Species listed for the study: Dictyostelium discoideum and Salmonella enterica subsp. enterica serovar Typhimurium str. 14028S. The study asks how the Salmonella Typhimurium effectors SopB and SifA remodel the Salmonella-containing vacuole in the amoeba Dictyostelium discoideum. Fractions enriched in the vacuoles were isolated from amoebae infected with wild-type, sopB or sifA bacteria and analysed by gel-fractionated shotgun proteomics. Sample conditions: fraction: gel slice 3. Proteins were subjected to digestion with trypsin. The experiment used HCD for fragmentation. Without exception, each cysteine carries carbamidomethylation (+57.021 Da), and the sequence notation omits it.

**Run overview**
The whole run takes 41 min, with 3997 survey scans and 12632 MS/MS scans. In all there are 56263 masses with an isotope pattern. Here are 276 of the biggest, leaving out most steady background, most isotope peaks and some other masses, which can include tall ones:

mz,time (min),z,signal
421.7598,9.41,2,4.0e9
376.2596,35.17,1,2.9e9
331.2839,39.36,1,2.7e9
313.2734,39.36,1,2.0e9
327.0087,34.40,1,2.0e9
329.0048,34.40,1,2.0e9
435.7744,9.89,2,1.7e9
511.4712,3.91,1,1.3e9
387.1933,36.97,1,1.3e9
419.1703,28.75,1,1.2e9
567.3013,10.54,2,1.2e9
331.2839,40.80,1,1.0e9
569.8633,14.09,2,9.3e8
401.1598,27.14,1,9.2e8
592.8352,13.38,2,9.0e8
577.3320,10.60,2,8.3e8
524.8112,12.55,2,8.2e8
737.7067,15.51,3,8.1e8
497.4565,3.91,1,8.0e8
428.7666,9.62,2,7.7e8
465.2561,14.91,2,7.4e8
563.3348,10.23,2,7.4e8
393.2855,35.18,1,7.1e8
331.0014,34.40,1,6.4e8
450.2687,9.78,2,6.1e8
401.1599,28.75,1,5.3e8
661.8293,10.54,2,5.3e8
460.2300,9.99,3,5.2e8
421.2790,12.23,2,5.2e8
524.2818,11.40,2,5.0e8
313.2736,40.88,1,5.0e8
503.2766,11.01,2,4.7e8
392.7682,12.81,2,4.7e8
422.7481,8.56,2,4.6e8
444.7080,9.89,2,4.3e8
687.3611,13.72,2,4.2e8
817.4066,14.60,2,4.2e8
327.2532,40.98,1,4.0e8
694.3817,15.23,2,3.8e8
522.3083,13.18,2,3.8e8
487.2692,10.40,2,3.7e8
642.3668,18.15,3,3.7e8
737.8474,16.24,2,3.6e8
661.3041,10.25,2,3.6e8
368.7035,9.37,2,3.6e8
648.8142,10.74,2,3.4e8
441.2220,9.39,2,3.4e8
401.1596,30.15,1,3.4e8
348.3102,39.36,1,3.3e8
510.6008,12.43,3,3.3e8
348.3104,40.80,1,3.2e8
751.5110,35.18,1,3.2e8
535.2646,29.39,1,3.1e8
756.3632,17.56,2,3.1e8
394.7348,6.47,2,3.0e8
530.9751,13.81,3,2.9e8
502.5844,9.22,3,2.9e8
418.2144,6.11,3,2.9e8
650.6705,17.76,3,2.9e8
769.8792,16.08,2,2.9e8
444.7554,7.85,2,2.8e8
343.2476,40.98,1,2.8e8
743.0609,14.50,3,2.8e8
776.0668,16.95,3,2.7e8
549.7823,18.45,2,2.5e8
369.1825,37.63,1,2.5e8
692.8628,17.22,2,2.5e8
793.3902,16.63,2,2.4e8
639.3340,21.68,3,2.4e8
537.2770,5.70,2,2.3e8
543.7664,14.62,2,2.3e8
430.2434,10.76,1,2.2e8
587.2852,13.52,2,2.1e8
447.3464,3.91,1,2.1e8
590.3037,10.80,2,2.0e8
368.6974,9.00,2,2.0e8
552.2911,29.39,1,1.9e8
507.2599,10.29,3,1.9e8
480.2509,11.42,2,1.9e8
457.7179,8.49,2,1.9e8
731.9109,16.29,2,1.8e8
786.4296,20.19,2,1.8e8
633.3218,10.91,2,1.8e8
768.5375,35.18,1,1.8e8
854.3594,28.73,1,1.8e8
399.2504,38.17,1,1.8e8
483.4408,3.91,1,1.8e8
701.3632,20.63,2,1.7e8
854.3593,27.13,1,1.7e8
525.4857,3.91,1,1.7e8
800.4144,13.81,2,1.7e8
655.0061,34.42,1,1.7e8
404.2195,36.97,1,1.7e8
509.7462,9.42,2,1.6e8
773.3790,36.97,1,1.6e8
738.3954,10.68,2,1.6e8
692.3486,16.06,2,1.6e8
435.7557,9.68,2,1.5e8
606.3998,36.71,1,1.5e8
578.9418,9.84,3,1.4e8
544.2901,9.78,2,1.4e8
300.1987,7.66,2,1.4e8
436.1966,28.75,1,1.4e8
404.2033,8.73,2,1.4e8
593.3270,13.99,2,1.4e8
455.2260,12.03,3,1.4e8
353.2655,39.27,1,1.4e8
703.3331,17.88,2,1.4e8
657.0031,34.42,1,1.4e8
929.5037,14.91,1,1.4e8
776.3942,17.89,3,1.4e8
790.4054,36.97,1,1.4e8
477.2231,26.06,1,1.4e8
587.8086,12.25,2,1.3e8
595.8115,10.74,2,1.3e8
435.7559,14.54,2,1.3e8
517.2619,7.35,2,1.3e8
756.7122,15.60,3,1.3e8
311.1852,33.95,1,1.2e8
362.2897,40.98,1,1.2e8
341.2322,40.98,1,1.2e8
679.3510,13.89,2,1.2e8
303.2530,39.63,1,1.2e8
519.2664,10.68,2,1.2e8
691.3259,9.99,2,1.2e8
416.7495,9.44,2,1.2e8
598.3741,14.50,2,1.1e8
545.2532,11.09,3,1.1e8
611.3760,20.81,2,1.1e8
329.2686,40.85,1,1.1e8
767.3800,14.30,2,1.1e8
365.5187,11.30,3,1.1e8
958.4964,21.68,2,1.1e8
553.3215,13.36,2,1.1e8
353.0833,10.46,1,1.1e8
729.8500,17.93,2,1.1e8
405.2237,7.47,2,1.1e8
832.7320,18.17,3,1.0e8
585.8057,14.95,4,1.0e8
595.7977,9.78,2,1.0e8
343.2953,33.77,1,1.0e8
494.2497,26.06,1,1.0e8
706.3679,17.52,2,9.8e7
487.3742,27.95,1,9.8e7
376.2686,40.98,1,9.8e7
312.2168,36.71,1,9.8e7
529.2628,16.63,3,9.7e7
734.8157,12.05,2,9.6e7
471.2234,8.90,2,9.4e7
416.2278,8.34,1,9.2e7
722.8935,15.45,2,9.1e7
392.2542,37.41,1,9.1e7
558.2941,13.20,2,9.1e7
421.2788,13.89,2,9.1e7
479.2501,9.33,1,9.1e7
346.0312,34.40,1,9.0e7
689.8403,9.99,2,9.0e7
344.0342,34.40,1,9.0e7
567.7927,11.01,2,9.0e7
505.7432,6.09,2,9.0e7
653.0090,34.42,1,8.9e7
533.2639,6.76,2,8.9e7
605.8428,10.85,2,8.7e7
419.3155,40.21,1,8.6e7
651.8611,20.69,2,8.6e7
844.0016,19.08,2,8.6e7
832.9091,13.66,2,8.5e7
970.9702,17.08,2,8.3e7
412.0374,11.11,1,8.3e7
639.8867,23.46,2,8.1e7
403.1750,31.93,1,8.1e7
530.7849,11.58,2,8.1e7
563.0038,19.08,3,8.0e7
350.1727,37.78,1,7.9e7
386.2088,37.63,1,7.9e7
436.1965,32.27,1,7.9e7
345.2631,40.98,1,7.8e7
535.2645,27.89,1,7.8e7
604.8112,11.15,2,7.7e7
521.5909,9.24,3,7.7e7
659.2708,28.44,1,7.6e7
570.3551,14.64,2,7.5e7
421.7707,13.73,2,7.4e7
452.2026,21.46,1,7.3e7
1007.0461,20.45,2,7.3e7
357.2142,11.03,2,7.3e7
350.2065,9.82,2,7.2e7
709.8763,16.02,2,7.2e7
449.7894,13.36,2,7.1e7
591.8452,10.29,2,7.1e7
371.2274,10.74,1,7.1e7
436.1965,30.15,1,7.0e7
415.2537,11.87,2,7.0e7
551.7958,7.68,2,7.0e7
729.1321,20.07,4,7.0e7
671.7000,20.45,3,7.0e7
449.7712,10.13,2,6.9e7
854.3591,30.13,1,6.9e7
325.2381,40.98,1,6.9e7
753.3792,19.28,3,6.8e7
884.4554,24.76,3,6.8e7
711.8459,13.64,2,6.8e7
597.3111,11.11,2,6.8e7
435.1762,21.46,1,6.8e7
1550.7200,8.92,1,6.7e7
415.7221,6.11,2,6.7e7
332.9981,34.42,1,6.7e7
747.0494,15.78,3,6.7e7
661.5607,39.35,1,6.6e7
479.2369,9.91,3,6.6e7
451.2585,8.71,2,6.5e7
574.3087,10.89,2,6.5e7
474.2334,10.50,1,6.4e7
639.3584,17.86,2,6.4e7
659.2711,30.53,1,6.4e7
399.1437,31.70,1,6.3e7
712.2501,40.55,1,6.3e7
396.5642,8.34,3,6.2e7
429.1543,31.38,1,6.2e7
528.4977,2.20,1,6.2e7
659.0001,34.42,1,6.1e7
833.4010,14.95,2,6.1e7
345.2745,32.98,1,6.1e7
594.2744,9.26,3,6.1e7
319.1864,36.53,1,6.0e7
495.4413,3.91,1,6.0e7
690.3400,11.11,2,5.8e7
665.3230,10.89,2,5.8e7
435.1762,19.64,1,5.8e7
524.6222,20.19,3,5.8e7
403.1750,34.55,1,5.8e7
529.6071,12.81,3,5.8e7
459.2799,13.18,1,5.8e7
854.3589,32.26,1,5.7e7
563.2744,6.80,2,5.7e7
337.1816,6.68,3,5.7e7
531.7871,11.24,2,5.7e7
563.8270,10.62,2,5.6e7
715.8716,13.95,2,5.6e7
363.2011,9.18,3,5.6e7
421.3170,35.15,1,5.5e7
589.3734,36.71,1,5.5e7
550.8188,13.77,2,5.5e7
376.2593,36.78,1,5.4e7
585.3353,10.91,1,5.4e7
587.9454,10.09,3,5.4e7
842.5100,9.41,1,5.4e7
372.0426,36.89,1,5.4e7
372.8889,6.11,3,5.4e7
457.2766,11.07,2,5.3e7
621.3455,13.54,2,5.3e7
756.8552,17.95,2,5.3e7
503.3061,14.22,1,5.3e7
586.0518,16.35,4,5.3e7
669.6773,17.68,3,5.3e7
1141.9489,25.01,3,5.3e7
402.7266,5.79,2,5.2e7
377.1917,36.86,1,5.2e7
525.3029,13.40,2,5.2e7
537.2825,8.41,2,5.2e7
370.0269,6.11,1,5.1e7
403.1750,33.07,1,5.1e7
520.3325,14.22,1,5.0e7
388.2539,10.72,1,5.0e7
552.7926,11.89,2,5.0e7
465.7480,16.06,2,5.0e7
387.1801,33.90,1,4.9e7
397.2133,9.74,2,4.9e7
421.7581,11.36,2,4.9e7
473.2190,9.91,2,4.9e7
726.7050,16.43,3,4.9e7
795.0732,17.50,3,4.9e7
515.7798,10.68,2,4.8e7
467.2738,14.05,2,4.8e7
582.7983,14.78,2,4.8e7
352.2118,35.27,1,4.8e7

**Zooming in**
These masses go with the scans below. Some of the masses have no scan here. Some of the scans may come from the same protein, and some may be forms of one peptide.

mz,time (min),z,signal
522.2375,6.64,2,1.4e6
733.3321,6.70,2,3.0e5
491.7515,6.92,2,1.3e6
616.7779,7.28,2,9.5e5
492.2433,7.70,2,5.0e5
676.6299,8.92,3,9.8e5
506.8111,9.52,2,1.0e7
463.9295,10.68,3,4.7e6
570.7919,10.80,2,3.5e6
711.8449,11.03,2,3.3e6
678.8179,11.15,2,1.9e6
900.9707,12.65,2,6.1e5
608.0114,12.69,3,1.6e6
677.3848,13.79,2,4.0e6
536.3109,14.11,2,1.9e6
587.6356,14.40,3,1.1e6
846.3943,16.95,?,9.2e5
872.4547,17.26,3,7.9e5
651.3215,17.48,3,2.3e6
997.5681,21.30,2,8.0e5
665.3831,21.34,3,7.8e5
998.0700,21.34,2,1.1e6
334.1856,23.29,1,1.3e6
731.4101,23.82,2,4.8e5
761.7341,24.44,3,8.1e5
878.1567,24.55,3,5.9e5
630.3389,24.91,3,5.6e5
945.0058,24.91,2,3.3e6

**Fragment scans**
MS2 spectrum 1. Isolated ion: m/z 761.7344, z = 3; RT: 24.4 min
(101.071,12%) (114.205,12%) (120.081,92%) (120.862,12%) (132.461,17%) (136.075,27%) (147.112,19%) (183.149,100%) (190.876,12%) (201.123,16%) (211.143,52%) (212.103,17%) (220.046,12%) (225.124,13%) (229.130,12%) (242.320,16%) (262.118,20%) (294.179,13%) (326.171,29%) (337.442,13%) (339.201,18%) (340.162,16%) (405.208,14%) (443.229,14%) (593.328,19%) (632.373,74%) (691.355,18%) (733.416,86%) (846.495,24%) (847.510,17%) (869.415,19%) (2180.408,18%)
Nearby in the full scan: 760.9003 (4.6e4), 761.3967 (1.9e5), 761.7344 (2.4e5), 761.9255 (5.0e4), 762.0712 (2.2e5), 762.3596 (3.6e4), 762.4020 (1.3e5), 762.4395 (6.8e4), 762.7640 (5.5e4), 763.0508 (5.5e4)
Assigned peaks:
183.149,internal PI-CO
120.081,Imm-F
733.416,y6
632.373,y5
211.143,internal PI
326.171,b3
136.075,Imm-Y
846.495,y7
262.118,internal FN
593.328,y10(2+)
147.112,y1
339.201,internal PIQ
212.103,internal NP
340.162,internal PNQ
201.123,a2
405.208,y3-NH3
294.179,y2
101.071,Imm-Q
Rank 1: LDPIYSFFNPNQITPIQFK selected as M+1 [90%]
Protein: Uncharacterized protein (DDB_G0287833, Q54JR7)

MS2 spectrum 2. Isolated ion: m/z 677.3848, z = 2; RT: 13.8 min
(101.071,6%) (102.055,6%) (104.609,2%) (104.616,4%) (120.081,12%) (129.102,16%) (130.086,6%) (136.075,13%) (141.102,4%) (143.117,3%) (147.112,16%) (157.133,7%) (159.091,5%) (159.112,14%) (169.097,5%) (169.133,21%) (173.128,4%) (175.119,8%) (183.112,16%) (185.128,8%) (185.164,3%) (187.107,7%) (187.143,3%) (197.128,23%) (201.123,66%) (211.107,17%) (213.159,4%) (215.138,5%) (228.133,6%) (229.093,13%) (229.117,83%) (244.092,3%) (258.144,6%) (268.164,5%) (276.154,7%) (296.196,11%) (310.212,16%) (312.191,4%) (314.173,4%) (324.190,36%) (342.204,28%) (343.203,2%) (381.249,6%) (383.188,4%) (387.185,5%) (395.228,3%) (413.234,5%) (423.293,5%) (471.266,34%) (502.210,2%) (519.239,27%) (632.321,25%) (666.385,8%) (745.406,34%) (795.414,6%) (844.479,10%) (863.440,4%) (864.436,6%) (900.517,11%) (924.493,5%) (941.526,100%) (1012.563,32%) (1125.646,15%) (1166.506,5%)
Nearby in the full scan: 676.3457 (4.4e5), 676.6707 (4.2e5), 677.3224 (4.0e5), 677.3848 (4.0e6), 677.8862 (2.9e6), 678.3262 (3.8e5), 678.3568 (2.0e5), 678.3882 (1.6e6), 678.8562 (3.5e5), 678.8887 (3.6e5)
Assigned peaks:
941.526,y8
229.117,b2
201.123,a2
324.190,b3-H2O
745.406,y6
471.266,y8(2+)
1012.563,y9
342.204,b3
519.239,y4
632.321,y5
197.128,internal PV
169.133,internal PV-CO
211.107,b2-H2O
147.112,y1
129.102,y1-H2O
310.212,internal PVI
1125.646,y10
844.479,y7
185.128,internal IA
157.133,internal IA-CO
276.154,y2
228.133,internal IN
258.144,y2-H2O
102.055,a1
130.086,y1-NH3
381.249,internal VIAP
423.293,internal PVII
268.164,internal APV
169.097,internal AP
413.234,b4
924.493,y8-NH3
387.185,y3-H2O
141.102,internal AP-CO
213.159,internal VI
185.164,internal VI-CO
395.228,b4-H2O
244.092,internal NE
502.210,y4-NH3
Rank 1: EVIAPVIINEEK [99%]
Protein: AMP-dependent synthetase/ligase domain-containing protein (DDB_G0270106, Q55CD5)

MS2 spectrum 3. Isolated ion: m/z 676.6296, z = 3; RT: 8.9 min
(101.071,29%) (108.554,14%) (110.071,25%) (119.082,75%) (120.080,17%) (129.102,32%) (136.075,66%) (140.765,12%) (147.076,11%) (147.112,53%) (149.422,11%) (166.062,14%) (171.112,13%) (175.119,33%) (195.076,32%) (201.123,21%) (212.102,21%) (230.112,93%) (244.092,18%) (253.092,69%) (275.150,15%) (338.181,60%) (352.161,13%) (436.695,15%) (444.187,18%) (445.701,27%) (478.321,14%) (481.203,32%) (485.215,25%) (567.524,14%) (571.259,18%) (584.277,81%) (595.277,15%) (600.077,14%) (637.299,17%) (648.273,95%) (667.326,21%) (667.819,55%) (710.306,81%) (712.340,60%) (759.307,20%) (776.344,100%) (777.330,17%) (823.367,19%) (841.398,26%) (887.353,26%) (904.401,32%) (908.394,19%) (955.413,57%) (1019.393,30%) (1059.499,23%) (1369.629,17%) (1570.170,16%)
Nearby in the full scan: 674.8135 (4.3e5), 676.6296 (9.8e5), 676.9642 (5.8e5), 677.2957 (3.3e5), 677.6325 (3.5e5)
Assigned peaks:
776.344,y5
648.273,y4
230.112,b2
710.306,b6
584.277,y4-CH4SO
253.092,internal HD
136.075,Imm-Y
338.181,y2
712.340,y5-CH4SO
955.413,y15-NH3(2+)
175.119,y1
481.203,internal EVHD
904.401,y6
101.071,Imm-Q
445.701,b8-H2O(2+)
887.353,y6-NH3
110.071,Imm-H
485.215,y3
212.102,b2-H2O
759.307,y5-NH3
908.394,b8
444.187,y6-NH3(2+)
244.092,internal DQ
777.330,y12-NH3(2+)
595.277,b5
352.161,internal VHD
Rank 1: TQEVHDPTTDQQYM[Oxidation]YR [99%]
Protein: Aminoadipic semialdehyde synthase (aass, Q54P64)

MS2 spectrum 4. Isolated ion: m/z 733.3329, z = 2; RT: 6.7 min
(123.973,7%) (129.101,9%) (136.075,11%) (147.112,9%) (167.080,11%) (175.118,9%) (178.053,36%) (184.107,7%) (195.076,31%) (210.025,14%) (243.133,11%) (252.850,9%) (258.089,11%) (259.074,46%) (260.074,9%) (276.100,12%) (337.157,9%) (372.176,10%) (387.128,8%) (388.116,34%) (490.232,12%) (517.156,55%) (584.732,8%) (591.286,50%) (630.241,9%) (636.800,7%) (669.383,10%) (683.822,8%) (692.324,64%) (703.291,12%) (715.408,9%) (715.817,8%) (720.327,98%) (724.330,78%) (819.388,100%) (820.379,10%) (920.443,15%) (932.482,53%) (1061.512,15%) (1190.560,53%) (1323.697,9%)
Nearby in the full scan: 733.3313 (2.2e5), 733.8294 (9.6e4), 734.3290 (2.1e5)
Assigned peaks:
819.388,y7
720.327,y6
724.330,prec-H2O(2+)
517.156,b4-NH3
1190.560,y10
932.482,y8
591.286,y5
259.074,b2-NH3
388.116,b3-NH3
1061.512,y9
490.232,y4
703.291,y6-NH3
276.100,b2
258.089,b2-H2O
243.133,internal EL
372.176,internal EEL
175.118,y1
630.241,b5-NH3
387.128,b3-H2O
Rank 1: QM[Oxidation]EELVETNNSR [99%]
Protein: Aminoadipic semialdehyde synthase (aass, Q54P64)

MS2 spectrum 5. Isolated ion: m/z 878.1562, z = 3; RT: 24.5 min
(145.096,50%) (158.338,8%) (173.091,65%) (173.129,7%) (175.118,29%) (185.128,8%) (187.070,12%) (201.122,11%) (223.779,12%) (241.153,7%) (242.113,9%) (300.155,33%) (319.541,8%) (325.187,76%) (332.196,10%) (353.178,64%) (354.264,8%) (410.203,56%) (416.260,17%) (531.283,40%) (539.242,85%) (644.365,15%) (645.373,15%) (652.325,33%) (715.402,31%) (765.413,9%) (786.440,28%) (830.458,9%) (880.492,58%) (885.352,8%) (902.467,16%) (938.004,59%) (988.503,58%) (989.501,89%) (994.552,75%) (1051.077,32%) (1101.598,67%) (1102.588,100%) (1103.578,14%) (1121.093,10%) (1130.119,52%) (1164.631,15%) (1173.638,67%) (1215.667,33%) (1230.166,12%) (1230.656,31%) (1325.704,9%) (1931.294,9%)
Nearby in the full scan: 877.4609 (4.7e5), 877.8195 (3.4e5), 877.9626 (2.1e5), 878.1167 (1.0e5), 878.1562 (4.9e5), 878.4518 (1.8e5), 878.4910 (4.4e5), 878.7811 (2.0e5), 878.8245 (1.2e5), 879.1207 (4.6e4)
Assigned peaks:
1102.588,b20(2+)
994.552,y17(2+)
1173.638,y21(2+)
1101.598,y19(2+)
173.091,b2
938.004,y16(2+)
880.492,y15(2+)
1130.119,y20(2+)
145.096,a2
531.283,b6
1051.077,y18(2+)
175.118,y1
645.373,b7+i
1164.631,y21-H2O(2+)
644.365,b7
1230.166,y22(2+)
201.122,internal LS
1325.704,b13-H2O
185.128,internal AL
173.129,internal LS-CO
Rank 1: TALSGTLLDTLQEVRPTIFFGVPR selected as M+1 [90%]
Protein: AMP-dependent synthetase/ligase domain-containing protein (DDB_G0270106, Q55CD5)

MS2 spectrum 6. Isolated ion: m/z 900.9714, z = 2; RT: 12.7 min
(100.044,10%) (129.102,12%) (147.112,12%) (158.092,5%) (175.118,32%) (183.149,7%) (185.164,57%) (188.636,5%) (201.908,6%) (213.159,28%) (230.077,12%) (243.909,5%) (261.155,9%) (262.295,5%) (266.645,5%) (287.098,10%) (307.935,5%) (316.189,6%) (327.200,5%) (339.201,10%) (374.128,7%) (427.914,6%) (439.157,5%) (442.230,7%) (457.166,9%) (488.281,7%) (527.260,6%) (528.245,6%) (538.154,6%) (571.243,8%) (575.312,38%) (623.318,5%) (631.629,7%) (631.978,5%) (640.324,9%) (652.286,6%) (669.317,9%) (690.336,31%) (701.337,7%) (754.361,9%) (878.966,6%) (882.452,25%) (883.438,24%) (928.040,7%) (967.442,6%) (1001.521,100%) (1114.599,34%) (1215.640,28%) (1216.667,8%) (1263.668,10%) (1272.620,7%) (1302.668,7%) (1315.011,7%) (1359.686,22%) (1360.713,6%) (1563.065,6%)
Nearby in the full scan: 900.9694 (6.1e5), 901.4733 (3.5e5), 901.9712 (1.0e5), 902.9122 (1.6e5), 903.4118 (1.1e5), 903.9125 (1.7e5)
Assigned peaks:
1001.521,y9
185.164,a2
575.312,y5
1114.599,y10
690.336,y6
1215.640,y11
213.159,b2
882.452,y8-H2O
883.438,b9-H2O
1359.686,y13
230.077,internal ND
147.112,y1
129.102,y1-H2O
287.098,internal NDG
669.317,b7-H2O
261.155,y2
640.324,internal PIDSNL
442.230,b4
1302.668,y12
374.128,internal NDGS
488.281,y4
327.200,b3
Rank 1: LVNDGSTITPIDSNLNK [99%]
Protein: Uncharacterized protein (DDB_G0287833, Q54JR7)

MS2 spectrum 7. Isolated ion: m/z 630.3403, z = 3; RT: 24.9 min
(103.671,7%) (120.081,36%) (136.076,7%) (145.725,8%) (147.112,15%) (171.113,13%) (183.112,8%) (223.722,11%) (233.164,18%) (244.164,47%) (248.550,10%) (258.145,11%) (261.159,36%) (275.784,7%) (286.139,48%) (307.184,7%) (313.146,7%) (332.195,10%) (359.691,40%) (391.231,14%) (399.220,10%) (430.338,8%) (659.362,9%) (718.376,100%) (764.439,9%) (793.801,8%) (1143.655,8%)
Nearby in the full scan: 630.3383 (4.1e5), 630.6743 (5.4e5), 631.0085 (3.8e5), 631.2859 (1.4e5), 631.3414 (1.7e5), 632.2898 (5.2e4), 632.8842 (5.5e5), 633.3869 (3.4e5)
Assigned peaks:
718.376,y6
286.139,b3
244.164,y2
359.691,y6(2+)
120.081,Imm-F
261.159,internal LF
233.164,internal LF-CO
147.112,y1
391.231,y3
171.113,internal GI
258.145,a3
399.220,b4
332.195,internal FLA
Rank 1: DGILFLAVDNLPTEFPK [90%]
Protein: Aminoadipic semialdehyde synthase (aass, Q54P64)

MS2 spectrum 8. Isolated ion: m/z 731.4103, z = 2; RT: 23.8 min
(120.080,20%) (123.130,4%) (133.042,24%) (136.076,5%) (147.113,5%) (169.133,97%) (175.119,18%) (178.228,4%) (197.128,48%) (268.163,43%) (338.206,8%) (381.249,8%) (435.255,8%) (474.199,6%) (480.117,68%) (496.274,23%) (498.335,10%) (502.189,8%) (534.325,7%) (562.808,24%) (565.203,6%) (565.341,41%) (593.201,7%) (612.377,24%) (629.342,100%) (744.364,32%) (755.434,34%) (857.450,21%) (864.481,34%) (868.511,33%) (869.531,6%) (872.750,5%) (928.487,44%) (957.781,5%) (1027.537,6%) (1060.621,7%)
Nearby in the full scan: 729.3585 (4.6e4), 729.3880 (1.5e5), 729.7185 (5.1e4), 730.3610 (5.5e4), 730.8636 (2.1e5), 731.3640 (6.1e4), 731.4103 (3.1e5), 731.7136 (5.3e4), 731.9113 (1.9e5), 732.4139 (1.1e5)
Assigned peaks:
629.342,y5
197.128,a2
928.487,y8
268.163,internal PVA
565.341,y5-CH4SO
744.364,y6
562.808,y10(2+)
496.274,internal PVALD
857.450,y7
175.119,y1
381.249,internal IPVA
338.206,b3
435.255,b4
534.325,b5
Rank 1: [Gln->pyro-Glu]-QLIPVALDPIM[Oxidation]PR [99%]
Protein: Uncharacterized protein (DDB_G0287833, Q54JR7)

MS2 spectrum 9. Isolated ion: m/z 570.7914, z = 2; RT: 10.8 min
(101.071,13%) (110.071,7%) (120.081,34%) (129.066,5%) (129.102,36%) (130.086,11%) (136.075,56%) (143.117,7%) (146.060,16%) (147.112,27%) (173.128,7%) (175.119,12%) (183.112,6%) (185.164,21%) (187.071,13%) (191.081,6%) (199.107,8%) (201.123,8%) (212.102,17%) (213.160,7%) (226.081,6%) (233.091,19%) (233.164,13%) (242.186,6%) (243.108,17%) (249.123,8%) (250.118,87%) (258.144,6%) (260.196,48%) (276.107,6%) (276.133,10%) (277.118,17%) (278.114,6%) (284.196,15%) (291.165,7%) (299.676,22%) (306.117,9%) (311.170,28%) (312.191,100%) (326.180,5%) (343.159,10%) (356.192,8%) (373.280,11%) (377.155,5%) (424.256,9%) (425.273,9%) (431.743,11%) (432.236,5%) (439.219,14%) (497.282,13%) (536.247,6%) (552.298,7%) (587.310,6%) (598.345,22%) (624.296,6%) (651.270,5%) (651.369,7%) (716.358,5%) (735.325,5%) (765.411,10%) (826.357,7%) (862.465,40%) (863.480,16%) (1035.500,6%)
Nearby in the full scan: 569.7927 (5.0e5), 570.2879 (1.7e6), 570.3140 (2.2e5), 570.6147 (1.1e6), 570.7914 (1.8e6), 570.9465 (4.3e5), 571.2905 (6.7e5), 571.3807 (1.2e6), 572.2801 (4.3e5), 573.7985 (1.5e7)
Assigned peaks:
250.118,a2
136.075,Imm-Y
862.465,y7
129.102,y1-H2O
311.170,internal PNV
147.112,y1
439.219,y3
130.086,y1-NH3
431.743,y7(2+)
765.411,y6
424.256,internal PNVL
552.298,y4
651.369,y5
258.144,y2-H2O
278.114,b2
716.358,internal PNVLYE
Rank 1: NYPNVLYEK selected as M+1 [99%]
Protein: Aminoadipic semialdehyde synthase (aass, Q54P64)

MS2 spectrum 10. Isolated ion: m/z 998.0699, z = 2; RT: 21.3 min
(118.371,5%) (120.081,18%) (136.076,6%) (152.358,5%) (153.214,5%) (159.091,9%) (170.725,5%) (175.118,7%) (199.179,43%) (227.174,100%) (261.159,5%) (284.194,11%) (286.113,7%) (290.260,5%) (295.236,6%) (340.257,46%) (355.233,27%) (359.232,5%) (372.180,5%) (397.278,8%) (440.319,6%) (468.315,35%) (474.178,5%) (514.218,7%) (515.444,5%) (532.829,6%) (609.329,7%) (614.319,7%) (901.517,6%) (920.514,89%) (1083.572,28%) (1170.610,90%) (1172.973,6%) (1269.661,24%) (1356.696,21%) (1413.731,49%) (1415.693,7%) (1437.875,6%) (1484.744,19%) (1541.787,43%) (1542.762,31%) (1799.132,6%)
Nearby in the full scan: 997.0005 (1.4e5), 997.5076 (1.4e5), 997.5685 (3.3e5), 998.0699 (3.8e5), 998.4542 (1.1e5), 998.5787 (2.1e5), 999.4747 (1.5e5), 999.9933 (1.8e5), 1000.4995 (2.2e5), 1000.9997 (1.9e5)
Assigned peaks:
227.174,b2
1170.610,y10
920.514,y8
1413.731,y13
340.257,b3
199.179,a2
1541.787,y15
1083.572,y9
355.233,internal ILGA
1356.696,y12
284.194,internal ILG
397.278,internal LILG
175.118,y1
609.329,y5
136.076,Imm-Y
Rank 1: ILILGAGSVSYPTISYLAR selected as M+1 [99%]
Protein: Aminoadipic semialdehyde synthase (aass, Q54P64)

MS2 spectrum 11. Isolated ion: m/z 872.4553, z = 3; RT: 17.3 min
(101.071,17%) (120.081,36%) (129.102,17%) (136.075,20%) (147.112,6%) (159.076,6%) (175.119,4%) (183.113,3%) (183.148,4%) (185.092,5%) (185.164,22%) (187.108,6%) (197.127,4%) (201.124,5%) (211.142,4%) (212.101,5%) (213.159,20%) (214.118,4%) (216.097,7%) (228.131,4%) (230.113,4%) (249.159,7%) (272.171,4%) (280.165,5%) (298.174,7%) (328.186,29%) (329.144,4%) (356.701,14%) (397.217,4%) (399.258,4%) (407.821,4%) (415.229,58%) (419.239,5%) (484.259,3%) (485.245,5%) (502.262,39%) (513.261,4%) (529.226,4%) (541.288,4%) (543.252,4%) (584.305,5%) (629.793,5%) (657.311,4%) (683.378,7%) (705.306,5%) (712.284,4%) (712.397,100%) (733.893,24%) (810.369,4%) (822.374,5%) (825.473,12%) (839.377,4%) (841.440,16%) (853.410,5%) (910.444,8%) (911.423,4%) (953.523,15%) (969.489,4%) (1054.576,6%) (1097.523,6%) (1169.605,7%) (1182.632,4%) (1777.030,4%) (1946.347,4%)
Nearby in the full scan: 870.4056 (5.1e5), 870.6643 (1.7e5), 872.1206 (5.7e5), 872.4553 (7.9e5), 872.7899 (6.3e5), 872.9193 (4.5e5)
Assigned peaks:
712.397,y7
415.229,y4
502.262,y5
120.081,Imm-F
328.186,b3
185.164,a2
213.159,b2
129.102,y1-H2O
101.071,Imm-Q
953.523,y10
356.701,y7(2+)
825.473,y8
298.174,internal PIS
216.097,internal SQ
159.076,internal TG
1054.576,y11
147.112,y1
201.124,internal IS
280.165,internal PIS-H2O
185.092,internal SP
485.245,y5-NH3
212.101,internal QT-H2O
969.489,b9
397.217,y4-H2O
211.142,internal IP
230.113,internal QT
1182.632,y12
228.131,internal NL
839.377,b8-NH3
329.144,internal DVN
214.118,internal VN
541.288,b5
183.148,internal IP-CO
183.113,internal IS-H2O
484.259,y5-H2O
Rank 1: VIDVNSNNLQFTSQTGAIPISPGNK selected as M+1 [99%]
Protein: Uncharacterized protein (DDB_G0287833, Q54JR7)

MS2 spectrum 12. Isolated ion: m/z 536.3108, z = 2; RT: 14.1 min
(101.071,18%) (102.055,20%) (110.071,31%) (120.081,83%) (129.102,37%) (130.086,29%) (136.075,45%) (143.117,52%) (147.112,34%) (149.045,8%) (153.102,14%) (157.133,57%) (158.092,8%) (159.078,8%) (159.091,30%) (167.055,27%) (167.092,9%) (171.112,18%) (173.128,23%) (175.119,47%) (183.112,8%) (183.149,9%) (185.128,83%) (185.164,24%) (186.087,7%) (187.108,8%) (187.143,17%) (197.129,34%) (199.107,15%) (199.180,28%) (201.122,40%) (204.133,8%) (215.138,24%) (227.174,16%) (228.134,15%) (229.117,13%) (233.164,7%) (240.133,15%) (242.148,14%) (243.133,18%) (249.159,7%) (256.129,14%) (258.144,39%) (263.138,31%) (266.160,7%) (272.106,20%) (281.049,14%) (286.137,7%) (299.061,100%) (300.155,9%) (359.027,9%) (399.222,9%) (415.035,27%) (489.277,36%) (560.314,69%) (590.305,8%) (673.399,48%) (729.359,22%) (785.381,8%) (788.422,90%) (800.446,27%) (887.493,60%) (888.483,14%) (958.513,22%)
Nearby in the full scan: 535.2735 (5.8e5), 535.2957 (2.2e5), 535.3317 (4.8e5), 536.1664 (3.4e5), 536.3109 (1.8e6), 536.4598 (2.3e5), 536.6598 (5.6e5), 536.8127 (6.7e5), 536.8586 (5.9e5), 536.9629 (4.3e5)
Assigned peaks:
788.422,y7
185.128,b2
560.314,y5
887.493,y8
157.133,a2
673.399,y6
175.119,y1
489.277,y4
300.155,internal DLA
399.222,b4
158.092,y1-NH3
286.137,internal AVD
Rank 1: LAVDLASLNR [99%]
Protein: Ankyrin repeat-containing protein (DDB_G0279649, Q54WI0)

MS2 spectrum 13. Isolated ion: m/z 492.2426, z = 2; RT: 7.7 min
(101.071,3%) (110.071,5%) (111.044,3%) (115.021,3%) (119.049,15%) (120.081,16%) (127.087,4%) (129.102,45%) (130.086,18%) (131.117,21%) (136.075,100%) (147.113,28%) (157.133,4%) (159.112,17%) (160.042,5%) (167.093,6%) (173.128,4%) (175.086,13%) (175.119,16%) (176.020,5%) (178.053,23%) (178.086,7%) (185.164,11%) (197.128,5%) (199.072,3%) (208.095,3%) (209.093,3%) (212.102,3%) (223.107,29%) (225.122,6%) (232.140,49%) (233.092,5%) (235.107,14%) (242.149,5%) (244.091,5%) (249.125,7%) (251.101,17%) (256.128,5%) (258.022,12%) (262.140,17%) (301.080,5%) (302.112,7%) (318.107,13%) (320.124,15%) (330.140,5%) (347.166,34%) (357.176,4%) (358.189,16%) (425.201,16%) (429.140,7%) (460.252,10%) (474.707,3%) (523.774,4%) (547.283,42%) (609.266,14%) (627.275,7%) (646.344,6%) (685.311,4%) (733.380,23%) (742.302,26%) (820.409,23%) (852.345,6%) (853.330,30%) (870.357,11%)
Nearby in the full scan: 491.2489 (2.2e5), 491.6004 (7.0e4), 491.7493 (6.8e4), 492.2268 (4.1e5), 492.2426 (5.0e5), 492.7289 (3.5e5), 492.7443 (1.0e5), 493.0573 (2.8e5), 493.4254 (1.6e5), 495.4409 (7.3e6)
Assigned peaks:
136.075,Imm-Y
232.140,y2
547.283,y5
347.166,y3
223.107,a2
733.380,y7
820.409,y8
251.101,b2
358.189,y7-H2O(2+)
175.119,y1
320.124,b3-H2O
460.252,y4
646.344,y6
330.140,y3-NH3
233.092,b2-H2O
Rank 1: YSSVSIN[Deamidated]GR [99%]
Protein: Uncharacterized protein (DDB_G0287833, Q54JR7)

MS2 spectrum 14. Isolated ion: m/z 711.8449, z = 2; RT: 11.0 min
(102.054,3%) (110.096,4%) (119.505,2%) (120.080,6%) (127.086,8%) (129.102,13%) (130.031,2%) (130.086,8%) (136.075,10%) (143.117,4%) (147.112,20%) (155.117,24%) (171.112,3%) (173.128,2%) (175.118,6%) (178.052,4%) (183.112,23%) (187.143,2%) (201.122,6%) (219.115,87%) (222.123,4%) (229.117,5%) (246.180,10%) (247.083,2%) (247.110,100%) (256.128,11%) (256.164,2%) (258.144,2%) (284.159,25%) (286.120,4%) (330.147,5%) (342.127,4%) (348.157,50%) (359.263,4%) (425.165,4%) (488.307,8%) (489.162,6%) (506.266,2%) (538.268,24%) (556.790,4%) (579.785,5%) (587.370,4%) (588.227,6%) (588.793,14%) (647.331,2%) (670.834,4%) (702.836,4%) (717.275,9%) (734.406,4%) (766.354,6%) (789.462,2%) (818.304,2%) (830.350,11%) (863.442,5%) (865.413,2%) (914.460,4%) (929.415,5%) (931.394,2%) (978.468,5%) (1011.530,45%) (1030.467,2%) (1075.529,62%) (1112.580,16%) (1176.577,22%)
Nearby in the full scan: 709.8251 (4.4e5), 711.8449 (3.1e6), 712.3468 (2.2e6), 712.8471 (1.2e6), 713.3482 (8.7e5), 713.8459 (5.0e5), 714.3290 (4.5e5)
Assigned peaks:
247.110,b2
219.115,a2
1075.529,y9
348.157,b3
1011.530,y9-CH4SO
284.159,b3-CH4SO
538.268,y9(2+)
183.112,b2-CH4SO
1176.577,y10
147.112,y1
1112.580,y10-CH4SO
588.793,y10(2+)
129.102,y1-H2O
246.180,y2
717.275,internal PDEM[Oxidation]VE
130.086,y1-NH3
488.307,y4
489.162,internal PDEM[Oxidation]
588.227,internal PDEM[Oxidation]V
201.122,internal VT
978.468,y8
330.147,b3-H2O
863.442,y7
579.785,y10-H2O(2+)
229.117,internal VE
702.836,prec-H2O(2+)
556.790,y10-CH4SO(2+)
342.127,internal PDE
734.406,y6
359.263,y3
587.370,y5
102.054,Imm-E
818.304,b7-H2O
173.128,internal VT-CO
506.266,y9-CH4SO(2+)
Rank 1: M[Oxidation]VTPDEM[Oxidation]VELVK [99%]
Protein: Aminoadipic semialdehyde synthase (aass, Q54P64)

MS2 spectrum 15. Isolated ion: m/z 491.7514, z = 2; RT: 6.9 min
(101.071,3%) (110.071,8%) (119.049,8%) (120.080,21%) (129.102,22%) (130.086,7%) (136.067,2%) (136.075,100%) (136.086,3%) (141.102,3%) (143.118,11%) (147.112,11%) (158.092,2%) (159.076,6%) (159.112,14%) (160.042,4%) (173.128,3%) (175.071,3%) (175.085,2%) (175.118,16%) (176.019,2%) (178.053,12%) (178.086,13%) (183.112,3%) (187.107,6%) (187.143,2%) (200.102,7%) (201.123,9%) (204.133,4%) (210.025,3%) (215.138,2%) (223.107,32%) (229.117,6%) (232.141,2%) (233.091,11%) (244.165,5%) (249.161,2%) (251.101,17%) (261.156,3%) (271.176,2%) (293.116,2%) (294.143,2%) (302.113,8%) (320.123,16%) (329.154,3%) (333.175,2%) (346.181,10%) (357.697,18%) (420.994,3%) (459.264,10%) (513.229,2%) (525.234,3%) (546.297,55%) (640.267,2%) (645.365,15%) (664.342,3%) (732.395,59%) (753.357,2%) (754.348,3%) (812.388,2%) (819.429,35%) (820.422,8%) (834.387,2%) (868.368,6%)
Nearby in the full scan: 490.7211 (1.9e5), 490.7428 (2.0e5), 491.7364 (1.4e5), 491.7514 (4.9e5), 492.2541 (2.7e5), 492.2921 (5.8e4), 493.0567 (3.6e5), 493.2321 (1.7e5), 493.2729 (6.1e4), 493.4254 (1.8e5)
Against scan 13, this peptide measures about 0.98 Da lighter. Shared peaks include scan 13's b2, y1 and y2. Moved by the same mass: scan 13's y3 to 346.181, y4 to 459.264, y5 to 546.297, y6 to 645.365, y7 to 732.395.
Assigned peaks:
136.075,Imm-Y
732.395,y7
546.297,y5
819.429,y8
223.107,a2
357.697,y7-H2O(2+)
251.101,b2
320.123,b3-H2O
175.118,y1
645.365,y6
159.112,internal SV-CO
233.091,b2-H2O
459.264,y4
346.181,y3
201.123,internal SI
187.107,internal SV
329.154,y3-NH3
173.128,internal SI-CO
175.071,internal SS
183.112,internal SI-H2O
232.141,y2
158.092,y1-NH3
Rank 1: YSSVSINGR [99%]
Protein: Uncharacterized protein (DDB_G0287833, Q54JR7)

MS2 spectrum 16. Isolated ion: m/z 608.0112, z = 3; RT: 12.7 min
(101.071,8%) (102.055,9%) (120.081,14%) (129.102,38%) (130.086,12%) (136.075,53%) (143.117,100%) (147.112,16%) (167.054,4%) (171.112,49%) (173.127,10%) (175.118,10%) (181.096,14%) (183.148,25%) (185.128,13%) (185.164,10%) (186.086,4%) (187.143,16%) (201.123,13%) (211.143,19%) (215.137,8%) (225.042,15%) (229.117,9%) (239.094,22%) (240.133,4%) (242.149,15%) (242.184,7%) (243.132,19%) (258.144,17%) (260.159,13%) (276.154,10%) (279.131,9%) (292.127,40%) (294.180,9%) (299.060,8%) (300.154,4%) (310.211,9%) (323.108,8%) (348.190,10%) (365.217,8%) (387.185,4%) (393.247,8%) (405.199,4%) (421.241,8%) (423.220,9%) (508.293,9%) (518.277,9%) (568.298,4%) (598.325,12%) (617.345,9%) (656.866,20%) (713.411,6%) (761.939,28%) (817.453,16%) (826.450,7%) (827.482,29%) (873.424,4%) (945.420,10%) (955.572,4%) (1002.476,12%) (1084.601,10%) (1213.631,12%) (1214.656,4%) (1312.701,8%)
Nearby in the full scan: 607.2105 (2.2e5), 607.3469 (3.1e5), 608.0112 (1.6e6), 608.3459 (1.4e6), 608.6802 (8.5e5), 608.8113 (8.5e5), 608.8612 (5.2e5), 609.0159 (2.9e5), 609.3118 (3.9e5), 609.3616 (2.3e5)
Assigned peaks:
143.117,a2
171.112,b2
129.102,y1-H2O
827.482,y7
761.939,y13(2+)
656.866,y11(2+)
258.144,y2-H2O
817.453,y14-H2O(2+)
147.112,y1
598.325,y10-H2O(2+)
130.086,y1-NH3
276.154,y2
518.277,y4
102.055,Imm-E
310.211,internal PIV
508.293,y13(3+)
617.345,y5
826.450,y14(2+)
713.411,y12(2+)
405.199,y3
387.185,y3-H2O
300.154,b3
955.572,y8
568.298,internal PIVEE
Rank 1: AVEPIVEEKPIVIEEK [99%]
Protein: AMP-dependent synthetase/ligase domain-containing protein (DDB_G0270106, Q55CD5)

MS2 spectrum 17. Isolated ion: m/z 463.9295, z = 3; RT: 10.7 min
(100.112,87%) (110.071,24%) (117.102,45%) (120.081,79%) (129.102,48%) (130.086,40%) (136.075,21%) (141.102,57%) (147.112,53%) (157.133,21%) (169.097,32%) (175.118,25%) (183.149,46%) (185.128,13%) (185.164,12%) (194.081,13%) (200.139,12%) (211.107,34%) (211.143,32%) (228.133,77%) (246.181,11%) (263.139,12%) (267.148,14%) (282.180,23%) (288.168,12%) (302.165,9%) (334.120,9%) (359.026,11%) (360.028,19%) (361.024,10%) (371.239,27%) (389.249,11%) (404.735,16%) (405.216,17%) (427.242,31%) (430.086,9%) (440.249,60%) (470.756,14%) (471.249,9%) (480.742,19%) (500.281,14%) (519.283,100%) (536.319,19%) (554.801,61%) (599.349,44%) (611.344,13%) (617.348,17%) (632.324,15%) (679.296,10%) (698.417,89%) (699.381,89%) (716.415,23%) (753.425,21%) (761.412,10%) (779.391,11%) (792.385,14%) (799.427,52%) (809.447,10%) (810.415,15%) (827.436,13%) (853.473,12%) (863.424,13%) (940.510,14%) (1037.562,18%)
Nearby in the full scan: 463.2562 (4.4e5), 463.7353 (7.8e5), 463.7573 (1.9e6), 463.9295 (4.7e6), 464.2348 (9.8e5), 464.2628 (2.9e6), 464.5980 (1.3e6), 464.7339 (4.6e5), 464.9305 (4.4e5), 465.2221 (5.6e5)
Assigned peaks:
519.283,y9(2+)
554.801,y10(2+)
440.249,y12(3+)
141.102,a2
147.112,y1
129.102,y1-H2O
183.149,internal PL-CO
130.086,y1-NH3
211.143,internal PL
169.097,b2
427.242,y7(2+)
110.071,Imm-H
282.180,b3
716.415,y6
157.133,internal LA-CO
1037.562,y9
617.348,y5
470.756,y8(2+)
940.510,y8
611.344,y11(2+)
185.128,internal LA
853.473,y7
246.181,y2
Rank 1: APLAPSHVEELVK [99%]
Protein: Aminoadipic semialdehyde synthase (aass, Q54P64)

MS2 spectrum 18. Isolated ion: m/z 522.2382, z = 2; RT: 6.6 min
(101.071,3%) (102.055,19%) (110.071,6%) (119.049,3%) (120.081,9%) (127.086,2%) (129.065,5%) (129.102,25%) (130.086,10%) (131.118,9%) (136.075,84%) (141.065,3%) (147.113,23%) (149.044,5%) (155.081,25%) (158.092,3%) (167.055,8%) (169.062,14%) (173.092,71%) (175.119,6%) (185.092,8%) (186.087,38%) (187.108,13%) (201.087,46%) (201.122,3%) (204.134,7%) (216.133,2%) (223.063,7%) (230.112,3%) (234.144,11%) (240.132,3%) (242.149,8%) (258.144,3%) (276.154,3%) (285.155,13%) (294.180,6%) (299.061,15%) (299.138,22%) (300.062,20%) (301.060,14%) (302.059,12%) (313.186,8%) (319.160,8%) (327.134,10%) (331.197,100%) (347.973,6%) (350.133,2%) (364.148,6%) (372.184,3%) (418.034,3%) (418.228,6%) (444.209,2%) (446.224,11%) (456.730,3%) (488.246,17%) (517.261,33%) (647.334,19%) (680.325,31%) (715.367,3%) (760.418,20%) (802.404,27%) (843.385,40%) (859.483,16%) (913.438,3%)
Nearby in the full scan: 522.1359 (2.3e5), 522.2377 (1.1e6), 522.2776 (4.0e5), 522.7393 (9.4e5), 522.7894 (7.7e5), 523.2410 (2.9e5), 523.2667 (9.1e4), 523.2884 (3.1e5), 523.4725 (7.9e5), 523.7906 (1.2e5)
Assigned peaks:
331.197,y3
136.075,Imm-Y
173.092,a2
201.087,b2
843.385,y7
517.261,y5
680.325,y6
129.102,y1-H2O
147.113,y1
299.138,internal YY-CO
102.055,Imm-E
234.144,y2
446.224,y4
130.086,y1-NH3
327.134,internal YY
185.092,internal PS
313.186,y3-H2O
364.148,b3
350.133,internal YAD
216.133,y2-H2O
Rank 1: AEYYADPSK [99%]
Protein: Aminoadipic semialdehyde synthase (aass, Q54P64)

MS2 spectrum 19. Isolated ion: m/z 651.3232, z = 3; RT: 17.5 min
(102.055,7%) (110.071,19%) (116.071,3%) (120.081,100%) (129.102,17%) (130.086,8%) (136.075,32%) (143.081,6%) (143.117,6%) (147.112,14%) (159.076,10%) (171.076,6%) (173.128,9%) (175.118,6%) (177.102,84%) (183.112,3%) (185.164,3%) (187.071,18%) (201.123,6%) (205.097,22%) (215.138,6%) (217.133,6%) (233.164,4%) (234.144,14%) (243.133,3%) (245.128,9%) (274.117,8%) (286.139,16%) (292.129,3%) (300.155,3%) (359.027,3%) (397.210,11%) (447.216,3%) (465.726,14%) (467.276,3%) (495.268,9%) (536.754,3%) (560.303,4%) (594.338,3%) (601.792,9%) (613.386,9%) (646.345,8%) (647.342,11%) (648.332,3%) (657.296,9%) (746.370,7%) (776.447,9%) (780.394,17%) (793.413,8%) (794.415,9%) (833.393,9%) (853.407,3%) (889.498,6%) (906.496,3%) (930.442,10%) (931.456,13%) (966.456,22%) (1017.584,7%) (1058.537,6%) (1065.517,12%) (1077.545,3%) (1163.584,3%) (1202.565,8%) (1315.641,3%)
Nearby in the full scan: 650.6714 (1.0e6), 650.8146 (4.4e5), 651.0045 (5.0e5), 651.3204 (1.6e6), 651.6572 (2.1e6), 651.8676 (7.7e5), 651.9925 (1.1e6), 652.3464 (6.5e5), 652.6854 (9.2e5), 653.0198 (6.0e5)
Assigned peaks:
120.081,Imm-F
177.102,a2
136.075,Imm-Y
966.456,y8
205.097,b2
110.071,Imm-H
129.102,y1-H2O
780.394,y13(2+)
286.139,internal STP
234.144,y2
147.112,y1
1065.517,y9
397.210,y3
245.128,internal PF
495.268,internal PFLH
601.792,y10(2+)
1202.565,y10
130.086,y1-NH3
274.117,b3-H2O
746.370,y6
217.133,internal PF-CO
594.338,internal PFLHV
292.129,b3
Rank 1: GFSTPFLHVGYSYVYSK [99%]
Protein: Aminoadipic semialdehyde synthase (aass, Q54P64)

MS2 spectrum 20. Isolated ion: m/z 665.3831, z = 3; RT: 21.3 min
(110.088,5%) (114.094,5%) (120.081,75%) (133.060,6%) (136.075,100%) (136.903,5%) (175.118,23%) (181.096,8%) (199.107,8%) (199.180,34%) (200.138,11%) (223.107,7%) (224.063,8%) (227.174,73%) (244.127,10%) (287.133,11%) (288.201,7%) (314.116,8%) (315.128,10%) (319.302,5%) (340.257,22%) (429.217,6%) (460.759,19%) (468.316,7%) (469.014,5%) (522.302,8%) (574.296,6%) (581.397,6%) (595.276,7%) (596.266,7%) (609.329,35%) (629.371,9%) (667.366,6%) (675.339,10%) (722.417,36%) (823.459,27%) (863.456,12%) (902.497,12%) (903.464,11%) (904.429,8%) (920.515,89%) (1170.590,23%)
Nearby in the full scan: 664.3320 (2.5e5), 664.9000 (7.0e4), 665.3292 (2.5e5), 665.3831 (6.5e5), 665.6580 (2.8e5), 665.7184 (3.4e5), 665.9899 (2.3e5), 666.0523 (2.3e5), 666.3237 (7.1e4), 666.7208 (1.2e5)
Assigned peaks:
136.075,Imm-Y
920.515,y8
227.174,b2
722.417,y6
609.329,y5
199.180,a2
823.459,y7
1170.590,y10
175.118,y1
340.257,b3
460.759,y8(2+)
902.497,y8-H2O
244.127,internal GSV
181.096,internal PT-H2O
522.302,y4
199.107,internal PT
581.397,b6
Rank 1: ILILGAGSVSYPTISYLAR [99%]
Protein: Aminoadipic semialdehyde synthase (aass, Q54P64)

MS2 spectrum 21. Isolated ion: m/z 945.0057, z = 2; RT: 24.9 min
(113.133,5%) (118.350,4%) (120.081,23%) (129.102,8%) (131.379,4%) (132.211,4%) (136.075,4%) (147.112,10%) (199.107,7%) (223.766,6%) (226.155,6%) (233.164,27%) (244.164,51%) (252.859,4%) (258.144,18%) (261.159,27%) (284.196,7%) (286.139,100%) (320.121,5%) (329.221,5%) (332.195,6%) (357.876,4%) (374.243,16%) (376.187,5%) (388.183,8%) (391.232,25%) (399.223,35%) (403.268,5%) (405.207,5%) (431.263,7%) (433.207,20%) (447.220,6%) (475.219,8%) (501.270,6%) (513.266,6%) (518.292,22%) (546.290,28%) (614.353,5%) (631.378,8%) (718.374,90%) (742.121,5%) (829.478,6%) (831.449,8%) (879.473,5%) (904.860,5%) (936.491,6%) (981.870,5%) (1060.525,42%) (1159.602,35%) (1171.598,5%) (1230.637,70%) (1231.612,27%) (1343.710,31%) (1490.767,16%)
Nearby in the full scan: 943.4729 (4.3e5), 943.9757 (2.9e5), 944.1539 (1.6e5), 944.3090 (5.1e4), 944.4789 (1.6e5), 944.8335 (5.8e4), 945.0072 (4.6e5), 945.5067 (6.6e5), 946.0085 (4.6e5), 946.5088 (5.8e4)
Same neutral mass as scan 7, in a different charge state and at about the same time. Shared peaks include scan 7's b3, b4, y1, y2, y3 and y6.
Assigned peaks:
286.139,b3
718.374,y6
1230.637,y11
244.164,y2
1060.525,y9
399.223,b4
1159.602,y10
1343.710,y12
546.290,b5
261.159,internal LF
233.164,internal LF-CO
391.232,y3
120.081,Imm-F
518.292,a5
258.144,a3
1490.767,y13
374.243,internal ILF
147.112,y1
129.102,y1-H2O
475.219,internal PTEF
831.449,y7
284.196,internal GIL
199.107,internal PT
431.263,internal GILF
226.155,y2-H2O
332.195,internal FLA
936.491,prec-NH3(2+)
829.478,b8
Rank 1: DGILFLAVDNLPTEFPK [99%]
Protein: Aminoadipic semialdehyde synthase (aass, Q54P64)

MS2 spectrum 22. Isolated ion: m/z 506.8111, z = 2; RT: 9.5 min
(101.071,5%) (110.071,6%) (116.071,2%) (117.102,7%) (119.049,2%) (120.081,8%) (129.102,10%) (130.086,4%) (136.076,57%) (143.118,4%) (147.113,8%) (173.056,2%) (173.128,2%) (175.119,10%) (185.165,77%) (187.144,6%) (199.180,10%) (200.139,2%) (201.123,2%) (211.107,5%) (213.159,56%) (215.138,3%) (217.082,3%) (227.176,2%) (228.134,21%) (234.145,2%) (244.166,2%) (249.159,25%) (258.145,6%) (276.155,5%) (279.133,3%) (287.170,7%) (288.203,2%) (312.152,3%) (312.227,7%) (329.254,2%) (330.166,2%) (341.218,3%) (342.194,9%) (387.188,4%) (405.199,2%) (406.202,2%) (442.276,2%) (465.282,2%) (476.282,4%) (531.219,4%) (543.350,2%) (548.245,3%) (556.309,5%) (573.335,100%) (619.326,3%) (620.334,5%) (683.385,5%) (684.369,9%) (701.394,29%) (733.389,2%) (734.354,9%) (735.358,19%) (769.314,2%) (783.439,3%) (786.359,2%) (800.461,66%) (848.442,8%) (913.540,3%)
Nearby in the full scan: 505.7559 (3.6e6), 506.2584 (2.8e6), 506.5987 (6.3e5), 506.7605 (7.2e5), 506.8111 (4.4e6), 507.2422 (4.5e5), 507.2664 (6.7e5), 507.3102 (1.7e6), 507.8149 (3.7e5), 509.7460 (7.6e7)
Assigned peaks:
573.335,y5
185.165,a2
800.461,y7
213.159,b2
701.394,y6
228.134,internal VQ
175.119,y1
342.194,y6-H2O(2+)
684.369,y6-NH3
312.227,b3
287.170,y5(2+)
187.144,internal TL-CO
683.385,y6-H2O
556.309,y5-NH3
101.071,Imm-Q
476.282,y4
783.439,y7-NH3
913.540,y8
215.138,internal TL
341.218,internal IVQ
288.203,y2
200.139,internal VQ-CO
Rank 1: VIVQPSTLR [99%]
Protein: Aminoadipic semialdehyde synthase (aass, Q54P64)
Likely interfering peptide: YLDTLEEK [z=2] - y1 147.113, y2 276.155, y3 405.199, y5 619.326, y6 734.354, b6 735.358

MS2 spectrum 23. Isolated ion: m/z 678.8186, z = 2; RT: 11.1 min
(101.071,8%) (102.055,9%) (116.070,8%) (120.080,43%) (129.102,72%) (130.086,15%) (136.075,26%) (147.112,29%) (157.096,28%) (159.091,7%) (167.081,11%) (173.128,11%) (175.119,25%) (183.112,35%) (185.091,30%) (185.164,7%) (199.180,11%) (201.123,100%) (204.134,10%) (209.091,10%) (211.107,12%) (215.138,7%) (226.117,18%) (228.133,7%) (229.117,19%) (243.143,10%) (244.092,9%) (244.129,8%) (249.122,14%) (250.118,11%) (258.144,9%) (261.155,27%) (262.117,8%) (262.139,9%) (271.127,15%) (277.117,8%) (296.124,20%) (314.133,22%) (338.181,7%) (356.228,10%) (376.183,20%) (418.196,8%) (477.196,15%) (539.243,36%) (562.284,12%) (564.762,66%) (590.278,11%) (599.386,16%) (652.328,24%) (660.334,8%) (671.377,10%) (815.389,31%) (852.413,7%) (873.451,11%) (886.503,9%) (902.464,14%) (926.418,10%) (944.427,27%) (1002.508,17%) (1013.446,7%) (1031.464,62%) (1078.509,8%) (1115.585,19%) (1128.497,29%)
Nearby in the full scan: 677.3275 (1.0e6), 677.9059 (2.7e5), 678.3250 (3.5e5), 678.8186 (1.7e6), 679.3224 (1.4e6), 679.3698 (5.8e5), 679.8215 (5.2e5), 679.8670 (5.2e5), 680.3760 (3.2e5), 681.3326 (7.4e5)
Assigned peaks:
201.123,a2
129.102,y1-H2O
564.762,y9(2+)
1031.464,y8
539.243,y4
815.389,y6
185.091,internal PS
147.112,y1
157.096,internal PS-CO
944.427,y7
136.075,Imm-Y
652.328,y5
314.133,internal PSE
296.124,internal PSE-H2O
376.183,y3
229.117,b2
130.086,y1-NH3
477.196,internal PSEY
211.107,b2-H2O
167.081,internal PS-H2O
590.278,internal PSEYL
926.418,y7-H2O
102.055,a1
262.139,y2
244.129,y2-H2O
1013.446,y8-H2O
Rank 1: EVPSEYLYNDK [99%]
Protein: Aminoadipic semialdehyde synthase (aass, Q54P64)

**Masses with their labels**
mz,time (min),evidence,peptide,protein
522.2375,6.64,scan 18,AEYYADPSK,aass
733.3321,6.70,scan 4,QM[Oxidation]EELVETNNSR,aass
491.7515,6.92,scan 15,YSSVSINGR,Uncharacterized protein (Q54JR7)
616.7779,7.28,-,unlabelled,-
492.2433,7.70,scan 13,YSSVSIN[Deamidated]GR,Uncharacterized protein (Q54JR7)
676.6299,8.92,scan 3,TQEVHDPTTDQQYM[Oxidation]YR,aass
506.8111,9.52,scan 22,VIVQPSTLR,aass
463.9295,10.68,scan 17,APLAPSHVEELVK,aass
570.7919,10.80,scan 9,NYPNVLYEK selected as M+1,aass
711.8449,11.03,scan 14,M[Oxidation]VTPDEM[Oxidation]VELVK,aass
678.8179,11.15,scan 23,EVPSEYLYNDK,aass
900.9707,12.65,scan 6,LVNDGSTITPIDSNLNK,Uncharacterized protein (Q54JR7)
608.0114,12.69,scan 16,AVEPIVEEKPIVIEEK,AMP-dependent synthetase/ligase domain-containing protein (Q55CD5)
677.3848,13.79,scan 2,EVIAPVIINEEK,AMP-dependent synthetase/ligase domain-containing protein (Q55CD5)
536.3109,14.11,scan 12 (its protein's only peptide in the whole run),LAVDLASLNR,Ankyrin repeat-containing protein (Q54WI0) (rests on one peptide)
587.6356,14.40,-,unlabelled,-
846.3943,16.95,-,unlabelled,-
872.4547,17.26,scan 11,VIDVNSNNLQFTSQTGAIPISPGNK selected as M+1,Uncharacterized protein (Q54JR7)
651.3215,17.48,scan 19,GFSTPFLHVGYSYVYSK,aass
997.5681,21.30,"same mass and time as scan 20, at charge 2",ILILGAGSVSYPTISYLAR,aass
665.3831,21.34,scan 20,ILILGAGSVSYPTISYLAR,aass
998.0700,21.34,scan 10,ILILGAGSVSYPTISYLAR selected as M+1,aass
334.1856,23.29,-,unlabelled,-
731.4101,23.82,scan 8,[Gln->pyro-Glu]-QLIPVALDPIM[Oxidation]PR,Uncharacterized protein (Q54JR7)
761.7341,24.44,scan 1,LDPIYSFFNPNQITPIQFK selected as M+1,Uncharacterized protein (Q54JR7)
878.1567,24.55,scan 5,TALSGTLLDTLQEVRPTIFFGVPR selected as M+1,AMP-dependent synthetase/ligase domain-containing protein (Q55CD5)
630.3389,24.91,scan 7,DGILFLAVDNLPTEFPK,aass
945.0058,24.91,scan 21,DGILFLAVDNLPTEFPK,aass

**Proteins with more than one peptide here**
- Scans 1, 6, 8, 11, 13 and 15: 5 peptides of Uncharacterized protein (DDB_G0287833, Q54JR7). These scans cover residues 276-288, 408-424, 573-591, 836-860 and 1007-1015 of its 1447 residues.
- Scans 2, 5 and 16: 3 peptides of AMP-dependent synthetase/ligase domain-containing protein (DDB_G0270106, Q55CD5). These scans cover residues 364-387 and 747-774 of its 974 residues.
- Scans 3, 4, 7, 9, 10, 14, 17, 18, 19, 20, 21, 22 and 23: 11 peptides of Aminoadipic semialdehyde synthase (aass, Q54P64). These scans cover residues 21-33, 38-55, 75-85, 155-171, 223-234, 266-274, 308-319, 354-386 and 454-472 of its 909 residues.